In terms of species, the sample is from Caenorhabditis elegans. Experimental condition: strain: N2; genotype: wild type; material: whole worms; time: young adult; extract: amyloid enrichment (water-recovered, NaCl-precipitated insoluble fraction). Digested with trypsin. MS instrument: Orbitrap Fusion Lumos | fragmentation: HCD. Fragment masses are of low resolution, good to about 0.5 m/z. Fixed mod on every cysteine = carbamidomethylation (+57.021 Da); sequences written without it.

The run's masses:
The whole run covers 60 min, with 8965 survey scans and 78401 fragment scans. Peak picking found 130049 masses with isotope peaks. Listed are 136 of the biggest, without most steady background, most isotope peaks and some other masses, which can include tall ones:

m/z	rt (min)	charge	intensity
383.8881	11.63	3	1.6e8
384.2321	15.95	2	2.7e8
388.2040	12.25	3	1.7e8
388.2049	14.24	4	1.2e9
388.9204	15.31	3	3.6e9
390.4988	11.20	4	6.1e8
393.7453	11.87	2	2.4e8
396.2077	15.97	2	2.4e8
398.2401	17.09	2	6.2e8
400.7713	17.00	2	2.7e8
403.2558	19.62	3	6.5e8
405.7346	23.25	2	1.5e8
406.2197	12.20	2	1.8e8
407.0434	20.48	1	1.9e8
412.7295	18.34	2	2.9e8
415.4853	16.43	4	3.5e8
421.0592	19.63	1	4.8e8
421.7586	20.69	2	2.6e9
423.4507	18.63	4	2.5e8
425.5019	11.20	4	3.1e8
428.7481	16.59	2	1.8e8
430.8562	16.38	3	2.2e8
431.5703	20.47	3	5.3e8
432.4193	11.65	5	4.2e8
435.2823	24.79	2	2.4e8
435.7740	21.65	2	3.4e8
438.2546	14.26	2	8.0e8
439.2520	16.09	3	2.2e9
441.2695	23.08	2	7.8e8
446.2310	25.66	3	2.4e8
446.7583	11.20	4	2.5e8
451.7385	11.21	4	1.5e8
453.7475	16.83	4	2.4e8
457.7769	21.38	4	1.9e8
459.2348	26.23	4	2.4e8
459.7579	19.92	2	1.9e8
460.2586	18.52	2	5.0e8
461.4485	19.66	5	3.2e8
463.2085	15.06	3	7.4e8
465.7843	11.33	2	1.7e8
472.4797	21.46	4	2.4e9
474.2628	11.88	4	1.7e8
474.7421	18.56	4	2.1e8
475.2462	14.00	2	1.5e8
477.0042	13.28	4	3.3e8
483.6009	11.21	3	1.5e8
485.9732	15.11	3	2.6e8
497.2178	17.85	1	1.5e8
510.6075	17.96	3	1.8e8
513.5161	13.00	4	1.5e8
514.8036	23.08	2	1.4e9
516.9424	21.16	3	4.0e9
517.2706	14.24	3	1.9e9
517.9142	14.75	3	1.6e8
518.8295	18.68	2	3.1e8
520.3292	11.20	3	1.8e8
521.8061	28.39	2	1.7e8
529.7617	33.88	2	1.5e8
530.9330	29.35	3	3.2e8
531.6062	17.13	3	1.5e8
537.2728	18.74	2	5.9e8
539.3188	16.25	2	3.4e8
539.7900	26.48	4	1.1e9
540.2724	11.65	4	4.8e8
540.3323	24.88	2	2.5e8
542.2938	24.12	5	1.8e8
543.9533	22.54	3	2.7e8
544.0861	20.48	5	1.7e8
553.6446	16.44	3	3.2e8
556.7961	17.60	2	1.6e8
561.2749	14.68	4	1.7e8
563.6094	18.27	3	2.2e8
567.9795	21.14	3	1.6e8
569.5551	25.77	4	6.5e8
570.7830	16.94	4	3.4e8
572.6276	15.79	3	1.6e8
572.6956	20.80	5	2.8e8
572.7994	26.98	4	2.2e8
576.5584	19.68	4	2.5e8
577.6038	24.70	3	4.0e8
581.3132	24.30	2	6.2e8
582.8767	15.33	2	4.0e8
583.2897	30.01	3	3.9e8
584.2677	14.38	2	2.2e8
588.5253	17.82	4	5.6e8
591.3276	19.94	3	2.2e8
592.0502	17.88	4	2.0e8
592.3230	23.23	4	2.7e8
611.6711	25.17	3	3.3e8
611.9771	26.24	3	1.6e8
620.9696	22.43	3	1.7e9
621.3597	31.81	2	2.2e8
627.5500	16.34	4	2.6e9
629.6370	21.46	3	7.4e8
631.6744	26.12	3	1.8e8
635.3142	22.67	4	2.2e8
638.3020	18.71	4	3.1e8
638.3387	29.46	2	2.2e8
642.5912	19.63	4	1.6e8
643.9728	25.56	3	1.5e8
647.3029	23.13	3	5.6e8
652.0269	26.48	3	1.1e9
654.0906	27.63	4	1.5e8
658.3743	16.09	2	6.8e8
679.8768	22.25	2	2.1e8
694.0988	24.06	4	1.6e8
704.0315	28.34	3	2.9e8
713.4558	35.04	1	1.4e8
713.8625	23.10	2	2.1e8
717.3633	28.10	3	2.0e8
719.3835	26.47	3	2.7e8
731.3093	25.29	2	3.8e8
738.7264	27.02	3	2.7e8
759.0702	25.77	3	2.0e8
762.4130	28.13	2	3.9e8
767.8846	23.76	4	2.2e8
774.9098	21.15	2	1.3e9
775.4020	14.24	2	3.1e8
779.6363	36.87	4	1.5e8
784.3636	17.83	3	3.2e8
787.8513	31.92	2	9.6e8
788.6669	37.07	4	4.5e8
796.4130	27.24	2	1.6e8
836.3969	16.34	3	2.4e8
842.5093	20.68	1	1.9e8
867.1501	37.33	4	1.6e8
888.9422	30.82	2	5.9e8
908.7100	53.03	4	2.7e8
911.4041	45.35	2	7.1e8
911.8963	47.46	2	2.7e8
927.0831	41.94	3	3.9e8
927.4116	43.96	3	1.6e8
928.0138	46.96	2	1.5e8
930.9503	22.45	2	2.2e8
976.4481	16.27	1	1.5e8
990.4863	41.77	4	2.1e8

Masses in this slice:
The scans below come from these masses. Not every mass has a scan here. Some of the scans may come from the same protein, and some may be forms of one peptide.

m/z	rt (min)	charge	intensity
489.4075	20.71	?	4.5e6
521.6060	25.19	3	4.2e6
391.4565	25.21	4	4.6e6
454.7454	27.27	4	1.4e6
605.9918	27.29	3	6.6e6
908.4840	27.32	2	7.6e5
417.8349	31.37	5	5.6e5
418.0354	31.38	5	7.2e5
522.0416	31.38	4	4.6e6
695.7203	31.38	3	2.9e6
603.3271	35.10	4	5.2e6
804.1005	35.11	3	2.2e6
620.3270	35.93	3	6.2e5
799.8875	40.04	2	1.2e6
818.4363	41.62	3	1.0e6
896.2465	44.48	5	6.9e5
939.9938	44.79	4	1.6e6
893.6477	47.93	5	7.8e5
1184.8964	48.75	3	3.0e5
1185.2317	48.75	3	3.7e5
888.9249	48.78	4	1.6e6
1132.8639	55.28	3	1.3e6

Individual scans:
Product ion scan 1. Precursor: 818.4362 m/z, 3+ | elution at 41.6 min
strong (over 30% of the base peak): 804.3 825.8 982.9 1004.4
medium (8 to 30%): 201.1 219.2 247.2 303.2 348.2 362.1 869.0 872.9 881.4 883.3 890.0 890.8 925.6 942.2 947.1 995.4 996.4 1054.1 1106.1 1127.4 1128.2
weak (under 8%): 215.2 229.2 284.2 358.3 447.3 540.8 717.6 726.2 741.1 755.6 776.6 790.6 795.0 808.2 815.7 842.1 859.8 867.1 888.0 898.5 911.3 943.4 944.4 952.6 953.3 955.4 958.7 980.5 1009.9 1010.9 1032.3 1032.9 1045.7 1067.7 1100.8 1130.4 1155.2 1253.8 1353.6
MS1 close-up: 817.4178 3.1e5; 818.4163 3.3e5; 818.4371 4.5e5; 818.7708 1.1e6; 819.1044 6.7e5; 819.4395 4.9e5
Proposed peptide: SIFVDLEPTVVDEIRTGTYK[Carbamyl]K
Reliability: 25%
Lower-ranked matches: SIFVDLEPTVVDEIRTGTYKK[Carbamyl] (confidence 5%)
Positional isomers that this scan does not fully resolve.
What each peak is (best match): [(1253.8, "y(10)"), (825.8, "y(14)++"), (890.0, "y(15)++"), (1004.4, "y(17)++"), (1127.4, "y(19)++"), (201.1, "b(2)"), (348.2, "b(3)"), (447.3, "b(4)"), (804.3, "b(7)"), (883.3, "b(8)-H2O"), (881.4, "y(15)-NH3++ or y(15)-H2O++"), (995.4, "y(17)-H2O++ or y(17)-NH3++")]

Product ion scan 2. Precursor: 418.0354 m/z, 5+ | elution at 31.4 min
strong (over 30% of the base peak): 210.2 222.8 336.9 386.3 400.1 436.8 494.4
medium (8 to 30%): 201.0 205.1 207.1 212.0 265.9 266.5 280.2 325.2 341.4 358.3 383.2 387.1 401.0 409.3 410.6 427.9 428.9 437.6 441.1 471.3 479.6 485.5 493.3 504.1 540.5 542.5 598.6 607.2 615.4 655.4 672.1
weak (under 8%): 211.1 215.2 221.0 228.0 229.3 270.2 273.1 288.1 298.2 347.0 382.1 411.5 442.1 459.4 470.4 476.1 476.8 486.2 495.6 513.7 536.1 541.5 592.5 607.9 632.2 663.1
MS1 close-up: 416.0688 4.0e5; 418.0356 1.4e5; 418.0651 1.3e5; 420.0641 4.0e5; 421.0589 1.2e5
Proposed peptide: GHYTVGKELIDTVLDRIR as its M+1 isotope
Reliability: 99%
What each peak is: [(288.1, "y(2)"), (222.8, "y(3)++"), (336.9, "y(5)++"), (386.3, "y(6)++"), (494.4, "y(8)++"), (672.1, "y(11)++"), (358.3, "b(3)"), (615.4, "b(6)"), (493.3, "b(9)++"), (270.2, "y(2)-H2O"), (655.4, "y(5)-NH3"), (441.1, "b(4)-H2O"), (436.8, "b(8)++ or y(7)++"), (607.2, "b(11)++ or y(10)++")]

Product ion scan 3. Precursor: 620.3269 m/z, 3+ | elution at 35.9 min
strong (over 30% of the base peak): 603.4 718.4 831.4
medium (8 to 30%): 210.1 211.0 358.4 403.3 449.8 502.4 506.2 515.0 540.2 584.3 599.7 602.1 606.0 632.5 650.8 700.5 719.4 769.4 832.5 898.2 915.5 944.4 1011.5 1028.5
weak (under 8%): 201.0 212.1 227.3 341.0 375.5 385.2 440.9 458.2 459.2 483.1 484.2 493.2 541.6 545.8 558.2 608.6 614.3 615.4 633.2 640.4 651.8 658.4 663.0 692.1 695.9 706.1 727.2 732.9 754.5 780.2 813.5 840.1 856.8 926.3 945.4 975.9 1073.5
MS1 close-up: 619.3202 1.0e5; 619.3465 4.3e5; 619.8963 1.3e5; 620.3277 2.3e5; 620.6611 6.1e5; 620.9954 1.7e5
Proposed peptide: GHYTVGK[Carbamyl]ELIDTVLDR
Reliability: 90%
What each peak is: [(403.3, "y(3)"), (502.4, "y(4)"), (603.4, "y(5)"), (718.4, "y(6)"), (831.4, "y(7)"), (558.2, "b(5)"), (615.4, "b(6)"), (915.5, "b(8)"), (458.2, "b(8)++"), (1028.5, "b(9)"), (515.0, "b(9)++"), (813.5, "y(7)-H2O"), (540.2, "b(5)-H2O"), (769.4, "b(7)-NH3"), (1011.5, "b(9)-NH3"), (506.2, "b(9)-NH3++ or b(9)-H2O++"), (719.4, "y(6) isotope"), (832.5, "y(7) isotope")]

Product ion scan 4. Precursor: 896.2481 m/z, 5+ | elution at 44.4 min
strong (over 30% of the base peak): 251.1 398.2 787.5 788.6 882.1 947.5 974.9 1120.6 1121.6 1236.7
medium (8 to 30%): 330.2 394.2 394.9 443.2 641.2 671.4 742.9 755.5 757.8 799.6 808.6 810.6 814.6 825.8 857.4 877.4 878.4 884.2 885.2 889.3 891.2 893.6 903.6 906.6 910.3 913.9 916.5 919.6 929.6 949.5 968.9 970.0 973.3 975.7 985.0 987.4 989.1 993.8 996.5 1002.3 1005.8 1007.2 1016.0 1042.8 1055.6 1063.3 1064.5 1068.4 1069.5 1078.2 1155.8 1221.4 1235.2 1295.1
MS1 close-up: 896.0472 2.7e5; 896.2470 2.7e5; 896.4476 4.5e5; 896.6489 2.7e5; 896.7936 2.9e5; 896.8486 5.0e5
Proposed peptide: IHFPLAAYTPLISADKAYHEALSVNDITNSCFEPANQMVK as its M+1 isotope
Reliability: 90%
What each peak is: [(787.5, "y(7)"), (394.2, "y(7)++"), (916.5, "y(8)"), (877.4, "y(15)++"), (251.1, "b(2)"), (398.2, "b(3)"), (987.4, "b(18)++"), (1055.6, "b(19)++"), (1120.6, "b(20)++"), (1155.8, "b(21)++"), (996.5, "b(9)-H2O"), (788.6, "y(7) isotope")]

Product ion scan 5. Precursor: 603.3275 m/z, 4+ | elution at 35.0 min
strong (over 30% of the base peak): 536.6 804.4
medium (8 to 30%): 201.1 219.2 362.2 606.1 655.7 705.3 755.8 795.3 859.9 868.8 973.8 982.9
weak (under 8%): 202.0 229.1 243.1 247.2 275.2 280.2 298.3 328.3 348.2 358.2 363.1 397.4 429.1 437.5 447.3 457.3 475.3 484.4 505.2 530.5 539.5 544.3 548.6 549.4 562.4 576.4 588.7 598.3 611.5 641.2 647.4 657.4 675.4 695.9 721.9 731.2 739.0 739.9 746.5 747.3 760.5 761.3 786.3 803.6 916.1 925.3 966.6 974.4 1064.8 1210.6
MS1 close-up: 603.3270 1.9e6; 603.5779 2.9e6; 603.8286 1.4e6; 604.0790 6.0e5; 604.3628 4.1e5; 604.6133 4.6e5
Proposed peptide: SIFVDLEPTVVDEIRTGTYKK
Reliability: 99%
What each peak is: [(275.2, "y(2)"), (966.6, "y(8)"), (1210.6, "y(10)"), (606.1, "y(10)++"), (705.3, "y(12)++"), (536.6, "y(14)+++"), (868.8, "y(15)++"), (982.9, "y(17)++"), (201.1, "b(2)"), (348.2, "b(3)"), (447.3, "b(4)"), (562.4, "b(5)"), (675.4, "b(6)"), (804.4, "b(7)"), (973.8, "y(17)-H2O++"), (544.3, "b(5)-H2O"), (657.4, "b(6)-H2O"), (655.7, "y(11)++ or y(17)+++"), (755.8, "y(13)++ or b(20)+++"), (795.3, "y(14)-H2O++ or y(14)-NH3++"), (859.9, "y(15)-NH3++ or y(15)-H2O++")]

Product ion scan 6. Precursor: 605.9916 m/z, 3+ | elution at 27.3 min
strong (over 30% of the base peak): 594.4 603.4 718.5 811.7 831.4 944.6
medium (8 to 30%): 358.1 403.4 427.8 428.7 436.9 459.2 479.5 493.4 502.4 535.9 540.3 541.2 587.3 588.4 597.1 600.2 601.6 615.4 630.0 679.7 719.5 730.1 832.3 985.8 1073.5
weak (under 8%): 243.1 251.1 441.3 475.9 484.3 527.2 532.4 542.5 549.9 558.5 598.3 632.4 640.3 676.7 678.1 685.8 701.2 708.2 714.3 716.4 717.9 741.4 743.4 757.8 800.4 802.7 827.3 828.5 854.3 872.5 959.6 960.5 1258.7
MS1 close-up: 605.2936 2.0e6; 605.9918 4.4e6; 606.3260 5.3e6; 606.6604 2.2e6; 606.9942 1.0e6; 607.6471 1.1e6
Against scan 3, this peptide measures about 43.01 Da lighter. Shared peaks include scan 3's b(5), b(6), y(3), y(4), y(5), y(6) and y(7). Shifted by that mass, divided by the ion's charge: that scan's b(8) to 872.5, b(8)++ to 436.9, b(9) to 985.8, b(9)++ to 493.4.
Proposed peptide: GHYTVGKELIDTVLDR
Reliability: 99%
What each peak is: [(403.4, "y(3)"), (502.4, "y(4)"), (603.4, "y(5)"), (718.5, "y(6)"), (831.4, "y(7)"), (944.6, "y(8)"), (1073.5, "y(9)"), (601.6, "y(10)++"), (1258.7, "y(11)"), (630.0, "y(11)++"), (679.7, "y(12)++"), (730.1, "y(13)++"), (811.7, "y(14)++"), (358.1, "b(3)"), (459.2, "b(4)"), (558.5, "b(5)"), (615.4, "b(6)"), (743.4, "b(7)"), (872.5, "b(8)"), (436.9, "b(8)++"), (985.8, "b(9)"), (493.4, "b(9)++"), (549.9, "b(10)++"), (441.3, "b(4)-H2O"), (540.3, "b(5)-H2O"), (427.8, "b(8)-H2O++"), (587.3, "y(15)+++ or a(6)"), (600.2, "precursor-H2O+++"), (719.5, "y(6) isotope"), (832.3, "y(7) isotope")]

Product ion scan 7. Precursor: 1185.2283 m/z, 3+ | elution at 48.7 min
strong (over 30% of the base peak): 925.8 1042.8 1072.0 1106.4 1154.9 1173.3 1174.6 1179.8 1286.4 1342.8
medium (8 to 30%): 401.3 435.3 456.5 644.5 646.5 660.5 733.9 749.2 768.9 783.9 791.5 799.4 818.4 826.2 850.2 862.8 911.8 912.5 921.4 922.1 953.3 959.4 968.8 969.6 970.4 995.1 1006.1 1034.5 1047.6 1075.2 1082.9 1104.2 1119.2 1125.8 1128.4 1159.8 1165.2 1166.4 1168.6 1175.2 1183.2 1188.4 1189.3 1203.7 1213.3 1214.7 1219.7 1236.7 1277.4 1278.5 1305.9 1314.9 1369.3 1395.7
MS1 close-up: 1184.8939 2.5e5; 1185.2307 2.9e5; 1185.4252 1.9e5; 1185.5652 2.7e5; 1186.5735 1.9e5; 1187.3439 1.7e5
Proposed peptide: RLADN[Deamidated]CSGLQGFFVFHSFGGGTGSGFTSLLMER
Reliability: 25%
Lower-ranked matches: RLADNCSGLQ[Deamidated]GFFVFHSFGGGTGSGFTSLLMER (confidence 10%)
Positional isomers that this scan does not fully resolve.
What each peak is (best match): [(435.3, "y(3)"), (921.4, "y(18)++"), (1219.7, "y(23)++"), (818.4, "b(7)"), (1173.3, "b(11)"), (783.9, "b(14)++"), (925.8, "b(16)++"), (969.6, "b(17)++"), (1042.8, "b(18)++"), (1128.4, "b(21)++"), (970.4, "b(9)-H2O")]

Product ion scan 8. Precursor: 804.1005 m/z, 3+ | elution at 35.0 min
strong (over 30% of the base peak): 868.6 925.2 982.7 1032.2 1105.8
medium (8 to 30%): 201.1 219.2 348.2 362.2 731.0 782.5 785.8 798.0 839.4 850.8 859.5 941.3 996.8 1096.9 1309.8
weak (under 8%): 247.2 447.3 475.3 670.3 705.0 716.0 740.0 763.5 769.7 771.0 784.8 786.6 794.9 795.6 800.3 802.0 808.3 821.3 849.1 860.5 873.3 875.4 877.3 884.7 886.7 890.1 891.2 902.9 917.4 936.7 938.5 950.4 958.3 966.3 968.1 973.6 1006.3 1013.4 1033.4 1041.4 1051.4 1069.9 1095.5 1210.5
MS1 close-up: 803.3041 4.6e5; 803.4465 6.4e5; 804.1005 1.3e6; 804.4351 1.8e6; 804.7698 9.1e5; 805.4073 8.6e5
Same neutral mass as scan 5, at another charge and at about the same time. Shared peaks include scan 5's b(2), b(3), b(4), y(12)++, y(15)++ and y(17)++.
Proposed peptide: SIFVDLEPTVVDEIRTGTYKK
Reliability: 99%
What each peak is: [(1095.5, "y(9)"), (1309.8, "y(11)"), (705.0, "y(12)++"), (868.6, "y(15)++"), (925.2, "y(16)++"), (982.7, "y(17)++"), (1032.2, "y(18)++"), (1105.8, "y(19)++"), (201.1, "b(2)"), (348.2, "b(3)"), (447.3, "b(4)"), (936.7, "b(17)++"), (859.5, "y(15)-H2O++"), (798.0, "precursor-H2O+++")]

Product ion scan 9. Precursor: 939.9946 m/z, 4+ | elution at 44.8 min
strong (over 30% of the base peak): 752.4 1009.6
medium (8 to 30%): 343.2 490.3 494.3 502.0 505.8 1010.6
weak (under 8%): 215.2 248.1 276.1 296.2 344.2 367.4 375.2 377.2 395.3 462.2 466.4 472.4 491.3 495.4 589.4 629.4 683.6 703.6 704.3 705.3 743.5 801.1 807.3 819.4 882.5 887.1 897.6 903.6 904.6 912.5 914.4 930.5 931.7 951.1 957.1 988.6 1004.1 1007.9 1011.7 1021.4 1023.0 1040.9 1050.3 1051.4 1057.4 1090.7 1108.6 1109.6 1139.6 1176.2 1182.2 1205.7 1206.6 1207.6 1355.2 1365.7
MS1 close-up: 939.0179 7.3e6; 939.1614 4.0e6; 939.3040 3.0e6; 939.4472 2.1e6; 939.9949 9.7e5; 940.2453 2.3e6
Proposed peptide: TIQFVDWCPTGFKVGINYQPPTVVPGGDLAKVPR
Reliability: 90%
What each peak is: [(683.6, "y(6)"), (912.5, "y(9)"), (1009.6, "y(10)"), (505.8, "y(10)++"), (1108.6, "y(11)"), (703.6, "y(14)++"), (752.4, "y(15)++"), (215.2, "b(2)"), (343.2, "b(3)"), (490.3, "b(4)"), (589.4, "b(5)"), (704.3, "b(6)"), (1090.7, "y(11)-H2O"), (1365.7, "b(24)-H2O++"), (491.3, "b(4) isotope"), (705.3, "b(6) isotope"), (1010.6, "y(10) isotope")]

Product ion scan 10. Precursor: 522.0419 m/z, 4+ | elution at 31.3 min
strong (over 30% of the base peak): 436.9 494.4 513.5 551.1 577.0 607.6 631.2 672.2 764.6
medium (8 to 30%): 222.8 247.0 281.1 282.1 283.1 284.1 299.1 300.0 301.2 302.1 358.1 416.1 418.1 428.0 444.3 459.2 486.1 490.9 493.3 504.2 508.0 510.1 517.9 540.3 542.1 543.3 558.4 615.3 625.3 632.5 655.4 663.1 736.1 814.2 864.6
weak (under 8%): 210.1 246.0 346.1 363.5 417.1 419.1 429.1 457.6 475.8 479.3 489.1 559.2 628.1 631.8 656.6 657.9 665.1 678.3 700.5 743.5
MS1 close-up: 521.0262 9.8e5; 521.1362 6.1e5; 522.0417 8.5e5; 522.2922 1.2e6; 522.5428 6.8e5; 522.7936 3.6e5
Compared with scan 6, the neutral mass is about 269.19 Da heavier. The peaks in common include that scan's b(3), b(4), b(5), b(6), b(7) and b(9)++. Shifted by that mass, divided by the ion's charge: that scan's y(10)++ to 736.1 (y(12)++ here), y(11)++ to 764.6 (y(13)++ here), y(12)++ to 814.2 (y(14)++ here), y(13)++ to 864.6 (y(15)++ here).
Proposed peptide: GHYTVGKELIDTVLDRIR
Reliability: 99%
What each peak is: [(444.3, "y(3)"), (222.8, "y(3)++"), (494.4, "y(8)++"), (551.1, "y(9)++"), (736.1, "y(12)++"), (764.6, "y(13)++"), (814.2, "y(14)++"), (543.3, "y(14)+++"), (864.6, "y(15)++"), (577.0, "y(15)+++"), (631.2, "y(16)+++"), (358.1, "b(3)"), (459.2, "b(4)"), (558.4, "b(5)"), (615.3, "b(6)"), (743.5, "b(7)"), (493.3, "b(9)++"), (657.9, "b(12)++"), (655.4, "y(5)-NH3"), (540.3, "b(5)-H2O"), (436.9, "b(8)++ or y(7)++"), (607.6, "y(10)++ or b(11)++"), (672.2, "y(11)++ or y(5)"), (517.9, "precursor-H2O++++"), (656.6, "y(5)-NH3 isotope")]

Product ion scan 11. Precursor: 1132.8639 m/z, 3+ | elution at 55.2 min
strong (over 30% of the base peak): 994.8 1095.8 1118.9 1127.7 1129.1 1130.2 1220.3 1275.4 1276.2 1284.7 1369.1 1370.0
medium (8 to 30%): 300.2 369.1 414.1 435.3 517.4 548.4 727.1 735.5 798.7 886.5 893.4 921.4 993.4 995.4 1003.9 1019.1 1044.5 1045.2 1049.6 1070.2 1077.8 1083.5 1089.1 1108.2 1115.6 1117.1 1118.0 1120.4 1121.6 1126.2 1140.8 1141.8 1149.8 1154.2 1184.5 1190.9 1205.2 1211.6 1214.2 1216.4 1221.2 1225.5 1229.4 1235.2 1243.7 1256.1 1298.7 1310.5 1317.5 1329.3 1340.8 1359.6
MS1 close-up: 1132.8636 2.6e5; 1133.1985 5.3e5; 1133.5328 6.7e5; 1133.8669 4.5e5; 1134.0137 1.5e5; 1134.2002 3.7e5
Proposed peptide: LADNCSGLQGFFVFHSFGGGTGSGFTSLLMER
Reliability: 90%
What each peak is: [(435.3, "y(3)"), (548.4, "y(4)"), (1140.8, "y(10)"), (1298.7, "y(12)"), (735.5, "y(15)++"), (921.4, "y(18)++"), (994.8, "y(19)++"), (1044.5, "y(20)++"), (1118.0, "y(21)++"), (995.4, "y(28)+++"), (300.2, "b(3)"), (414.1, "b(4)"), (1310.5, "b(12)"), (993.4, "b(18)++"), (1129.1, "b(22)++"), (1359.6, "b(27)-H2O++ or y(26)-H2O++")]

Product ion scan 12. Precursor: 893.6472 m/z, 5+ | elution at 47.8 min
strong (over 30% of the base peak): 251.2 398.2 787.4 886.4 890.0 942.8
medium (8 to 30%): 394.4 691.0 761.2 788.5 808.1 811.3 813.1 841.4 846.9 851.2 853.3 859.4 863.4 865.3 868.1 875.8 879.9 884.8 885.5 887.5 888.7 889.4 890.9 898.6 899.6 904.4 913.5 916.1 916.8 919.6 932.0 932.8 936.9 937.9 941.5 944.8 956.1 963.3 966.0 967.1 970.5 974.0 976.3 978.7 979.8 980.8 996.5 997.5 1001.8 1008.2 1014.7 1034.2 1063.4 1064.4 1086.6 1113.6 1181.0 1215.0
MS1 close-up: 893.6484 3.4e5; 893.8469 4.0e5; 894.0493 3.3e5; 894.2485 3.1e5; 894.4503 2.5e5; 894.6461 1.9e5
Proposed peptide: IHFPLAAYTPLISAEKAYHEALSVSDITNSCFEPANQMVK as its M+1 isotope
Reliability: 90%
What each peak is: [(787.4, "y(7)"), (394.4, "y(7)++"), (1063.4, "y(9)"), (970.5, "y(17)++"), (251.2, "b(2)"), (398.2, "b(3)"), (913.5, "b(8)"), (942.8, "b(26)+++"), (996.5, "b(9)-H2O"), (890.0, "precursor-H2O^5"), (788.5, "y(7) isotope"), (1064.4, "y(9) isotope")]

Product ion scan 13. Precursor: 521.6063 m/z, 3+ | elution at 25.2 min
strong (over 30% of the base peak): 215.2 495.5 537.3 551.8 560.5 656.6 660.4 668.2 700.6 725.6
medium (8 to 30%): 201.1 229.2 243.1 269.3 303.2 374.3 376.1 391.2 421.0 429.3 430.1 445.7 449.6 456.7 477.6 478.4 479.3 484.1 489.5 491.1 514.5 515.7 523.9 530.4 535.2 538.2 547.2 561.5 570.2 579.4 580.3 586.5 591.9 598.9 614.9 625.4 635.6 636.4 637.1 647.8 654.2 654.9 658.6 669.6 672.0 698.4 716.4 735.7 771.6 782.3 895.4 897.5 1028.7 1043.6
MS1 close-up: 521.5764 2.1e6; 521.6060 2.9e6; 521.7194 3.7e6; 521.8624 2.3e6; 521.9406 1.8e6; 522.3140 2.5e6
Proposed peptide: LDYKFDLMYAKR
Reliability: 99%
What each peak is: [(303.2, "y(2)"), (374.3, "y(3)"), (537.3, "y(4)"), (269.3, "y(4)++"), (1043.6, "y(8)"), (725.6, "y(11)++"), (229.2, "b(2)"), (782.3, "b(6)"), (895.4, "b(7)"), (201.1, "a(2)"), (586.5, "y(9)++ or b(9)-H2O++"), (668.2, "y(5) or y(10)++"), (538.2, "y(4) isotope")]

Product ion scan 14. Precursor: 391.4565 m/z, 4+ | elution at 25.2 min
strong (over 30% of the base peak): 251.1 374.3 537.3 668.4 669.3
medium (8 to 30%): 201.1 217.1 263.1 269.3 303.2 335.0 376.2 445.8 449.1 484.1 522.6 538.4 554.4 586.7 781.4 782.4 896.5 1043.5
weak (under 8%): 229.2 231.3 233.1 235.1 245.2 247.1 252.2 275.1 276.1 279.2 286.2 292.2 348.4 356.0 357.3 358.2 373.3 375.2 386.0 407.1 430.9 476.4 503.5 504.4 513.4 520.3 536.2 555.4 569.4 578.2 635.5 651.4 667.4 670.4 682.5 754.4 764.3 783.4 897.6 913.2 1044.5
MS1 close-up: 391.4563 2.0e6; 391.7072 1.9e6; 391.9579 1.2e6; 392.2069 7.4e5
Same neutral mass as scan 13, at another charge and at about the same time. The peaks in common include that scan's b(2), b(6), y(2), y(3), y(4), y(4)++ and y(8).
Proposed peptide: LDYKFDLMYAKR
Reliability: 99%
What each peak is: [(303.2, "y(2)"), (374.3, "y(3)"), (537.3, "y(4)"), (269.3, "y(4)++"), (668.4, "y(5)"), (335.0, "y(5)++"), (781.4, "y(6)"), (896.5, "y(7)"), (449.1, "y(7)++"), (1043.5, "y(8)"), (522.6, "y(8)++"), (445.8, "y(10)+++"), (484.1, "y(11)+++"), (229.2, "b(2)"), (667.4, "b(5)"), (782.4, "b(6)"), (286.2, "y(2)-NH3"), (357.3, "y(3)-NH3"), (651.4, "y(5)-NH3"), (201.1, "a(2)"), (586.7, "y(9)++ or b(9)-H2O++"), (375.2, "y(3) isotope"), (538.4, "y(4) isotope"), (783.4, "b(6) isotope"), (897.6, "y(7) isotope"), (1044.5, "y(8) isotope")]

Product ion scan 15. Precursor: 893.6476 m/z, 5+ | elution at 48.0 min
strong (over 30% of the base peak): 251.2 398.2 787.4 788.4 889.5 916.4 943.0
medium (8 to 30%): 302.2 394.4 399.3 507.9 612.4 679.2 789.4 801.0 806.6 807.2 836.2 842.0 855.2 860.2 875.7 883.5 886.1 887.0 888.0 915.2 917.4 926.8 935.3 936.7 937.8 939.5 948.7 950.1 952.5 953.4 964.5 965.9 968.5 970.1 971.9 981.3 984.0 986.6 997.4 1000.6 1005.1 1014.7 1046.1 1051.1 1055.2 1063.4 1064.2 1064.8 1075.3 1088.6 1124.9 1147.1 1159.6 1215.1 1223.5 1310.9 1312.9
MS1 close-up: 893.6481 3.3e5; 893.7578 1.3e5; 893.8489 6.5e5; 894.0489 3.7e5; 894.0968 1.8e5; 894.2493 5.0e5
Proposed peptide: IHFPLAAYTPLISAEKAYHEALSVSDITNSCFEPANQMVK as its M+1 isotope
Reliability: 90%
What each peak is: [(787.4, "y(7)"), (394.4, "y(7)++"), (916.4, "y(8)"), (1063.4, "y(9)"), (1223.5, "y(10)"), (612.4, "y(10)++"), (251.2, "b(2)"), (398.2, "b(3)"), (507.9, "b(9)++"), (986.6, "a(9)"), (399.3, "b(3) isotope"), (788.4, "y(7) isotope"), (917.4, "y(8) isotope")]

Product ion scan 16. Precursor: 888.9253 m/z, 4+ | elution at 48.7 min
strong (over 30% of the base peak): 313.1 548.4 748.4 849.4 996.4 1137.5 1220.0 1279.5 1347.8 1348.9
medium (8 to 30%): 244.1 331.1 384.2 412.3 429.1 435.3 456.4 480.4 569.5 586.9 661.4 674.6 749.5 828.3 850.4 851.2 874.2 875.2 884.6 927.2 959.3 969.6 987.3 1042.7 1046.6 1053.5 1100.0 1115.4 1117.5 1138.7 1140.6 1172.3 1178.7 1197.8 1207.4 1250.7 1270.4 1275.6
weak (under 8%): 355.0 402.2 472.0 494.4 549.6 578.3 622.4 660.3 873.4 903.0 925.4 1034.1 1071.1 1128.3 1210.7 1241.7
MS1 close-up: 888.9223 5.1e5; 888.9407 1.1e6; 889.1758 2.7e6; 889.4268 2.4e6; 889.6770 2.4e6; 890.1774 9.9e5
Relative to scan 11, the neutral mass is about 156.10 Da heavier. Recurring here: scan 11's y(3), y(4), y(10) and y(21)++. Moved by the same mass, divided by the ion's charge: scan 11's b(3) to 456.4 (b(4) here), b(18)++ to 1071.1 (b(19)++ here), b(22)++ to 1207.4 (b(23)++ here).
Proposed peptide: RLADNCSGLQGFFVFHSFGGGTGSGFTSLLMER
Reliability: 99%
What each peak is: [(435.3, "y(3)"), (548.4, "y(4)"), (661.4, "y(5)"), (331.1, "y(5)++"), (748.4, "y(6)"), (849.4, "y(7)"), (996.4, "y(8)"), (1053.5, "y(9)"), (1140.6, "y(10)"), (1117.5, "y(21)++"), (1220.0, "y(23)++"), (456.4, "b(4)"), (874.2, "b(8)"), (987.3, "b(9)"), (494.4, "b(9)++"), (1115.4, "b(10)"), (586.9, "b(11)++"), (660.3, "b(12)++"), (925.4, "b(16)++"), (1042.7, "b(18)++"), (1071.1, "b(19)++"), (1128.3, "b(21)++"), (1178.7, "b(22)++"), (1207.4, "b(23)++"), (1250.7, "b(24)++"), (1279.5, "b(25)++"), (1210.7, "y(23)-H2O++"), (1241.7, "b(24)-H2O++"), (313.1, "a(3)"), (884.6, "precursor-H2O++++"), (749.5, "y(6) isotope"), (850.4, "y(7) isotope"), (875.2, "b(8) isotope")]

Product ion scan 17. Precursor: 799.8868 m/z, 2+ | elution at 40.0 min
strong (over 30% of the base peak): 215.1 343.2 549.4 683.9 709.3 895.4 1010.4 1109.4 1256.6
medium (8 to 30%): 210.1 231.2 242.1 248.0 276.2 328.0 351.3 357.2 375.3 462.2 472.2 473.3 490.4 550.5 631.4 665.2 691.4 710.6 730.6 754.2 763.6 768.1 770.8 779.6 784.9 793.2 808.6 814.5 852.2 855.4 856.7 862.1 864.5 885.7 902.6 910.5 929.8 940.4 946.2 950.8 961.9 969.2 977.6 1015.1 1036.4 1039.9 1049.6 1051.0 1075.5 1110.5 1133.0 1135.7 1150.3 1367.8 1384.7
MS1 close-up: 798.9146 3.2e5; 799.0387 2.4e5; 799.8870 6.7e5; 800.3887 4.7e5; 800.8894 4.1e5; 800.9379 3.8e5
Compared with scan 9, this peptide measures about 2158.19 Da lighter. Shared peaks include scan 9's b(2), b(3) and b(4).
Proposed peptide: TIQFVDWCPTGFK
Reliability: 99%
What each peak is: [(351.3, "y(3)"), (549.4, "y(5)"), (709.3, "y(6)"), (895.4, "y(7)"), (1010.4, "y(8)"), (1109.4, "y(9)"), (1256.6, "y(10)"), (1384.7, "y(11)"), (215.1, "b(2)"), (343.2, "b(3)"), (490.4, "b(4)"), (276.2, "y(2)-H2O"), (683.9, "y(11)-H2O++"), (472.2, "b(4)-H2O"), (550.5, "y(5) isotope"), (1110.5, "y(9) isotope")]

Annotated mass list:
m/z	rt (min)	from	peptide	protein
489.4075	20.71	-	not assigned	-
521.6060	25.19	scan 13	LDYKFDLMYAKR	tba-2
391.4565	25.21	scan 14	LDYKFDLMYAKR	tba-2
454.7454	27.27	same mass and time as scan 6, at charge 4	GHYTVGKELIDTVLDR	tba-2
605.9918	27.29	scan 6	GHYTVGKELIDTVLDR	tba-2
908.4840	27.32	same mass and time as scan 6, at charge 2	GHYTVGKELIDTVLDR	tba-2
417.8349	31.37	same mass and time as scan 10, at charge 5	GHYTVGKELIDTVLDRIR	tba-2
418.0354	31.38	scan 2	GHYTVGKELIDTVLDRIR as its M+1 isotope	tba-2
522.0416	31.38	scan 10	GHYTVGKELIDTVLDRIR	tba-2
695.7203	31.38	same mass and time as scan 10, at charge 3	GHYTVGKELIDTVLDRIR	tba-2
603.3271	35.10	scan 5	SIFVDLEPTVVDEIRTGTYKK	tba-2
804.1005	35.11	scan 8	SIFVDLEPTVVDEIRTGTYKK	tba-2
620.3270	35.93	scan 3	GHYTVGK[Carbamyl]ELIDTVLDR	tba-2
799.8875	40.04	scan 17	TIQFVDWCPTGFK	tba-2
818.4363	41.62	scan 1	SIFVDLEPTVVDEIRTGTYK[Carbamyl]K (only a guess)	tba-2, if the peptide is right
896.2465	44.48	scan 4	IHFPLAAYTPLISADKAYHEALSVNDITNSCFEPANQMVK as its M+1 isotope	a variant or close relative of tba-2
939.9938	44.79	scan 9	TIQFVDWCPTGFKVGINYQPPTVVPGGDLAKVPR	tba-2
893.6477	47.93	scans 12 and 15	IHFPLAAYTPLISAEKAYHEALSVSDITNSCFEPANQMVK as its M+1 isotope	tba-2
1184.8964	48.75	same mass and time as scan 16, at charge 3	RLADNCSGLQGFFVFHSFGGGTGSGFTSLLMER	tba-2
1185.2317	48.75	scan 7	RLADN[Deamidated]CSGLQGFFVFHSFGGGTGSGFTSLLMER (only a guess)	tba-2, if the peptide is right
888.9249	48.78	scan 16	RLADNCSGLQGFFVFHSFGGGTGSGFTSLLMER	tba-2
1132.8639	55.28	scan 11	LADNCSGLQGFFVFHSFGGGTGSGFTSLLMER	tba-2

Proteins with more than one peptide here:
- Scans 2, 3, 4, 5, 6, 8, 9, 10, 11, 12, 13, 14, 15, 16 and 17: 10 peptides of Tubulin alpha-2 chain (tba-2, P34690) or of its close relatives. Scans 1 and 7 may belong here too.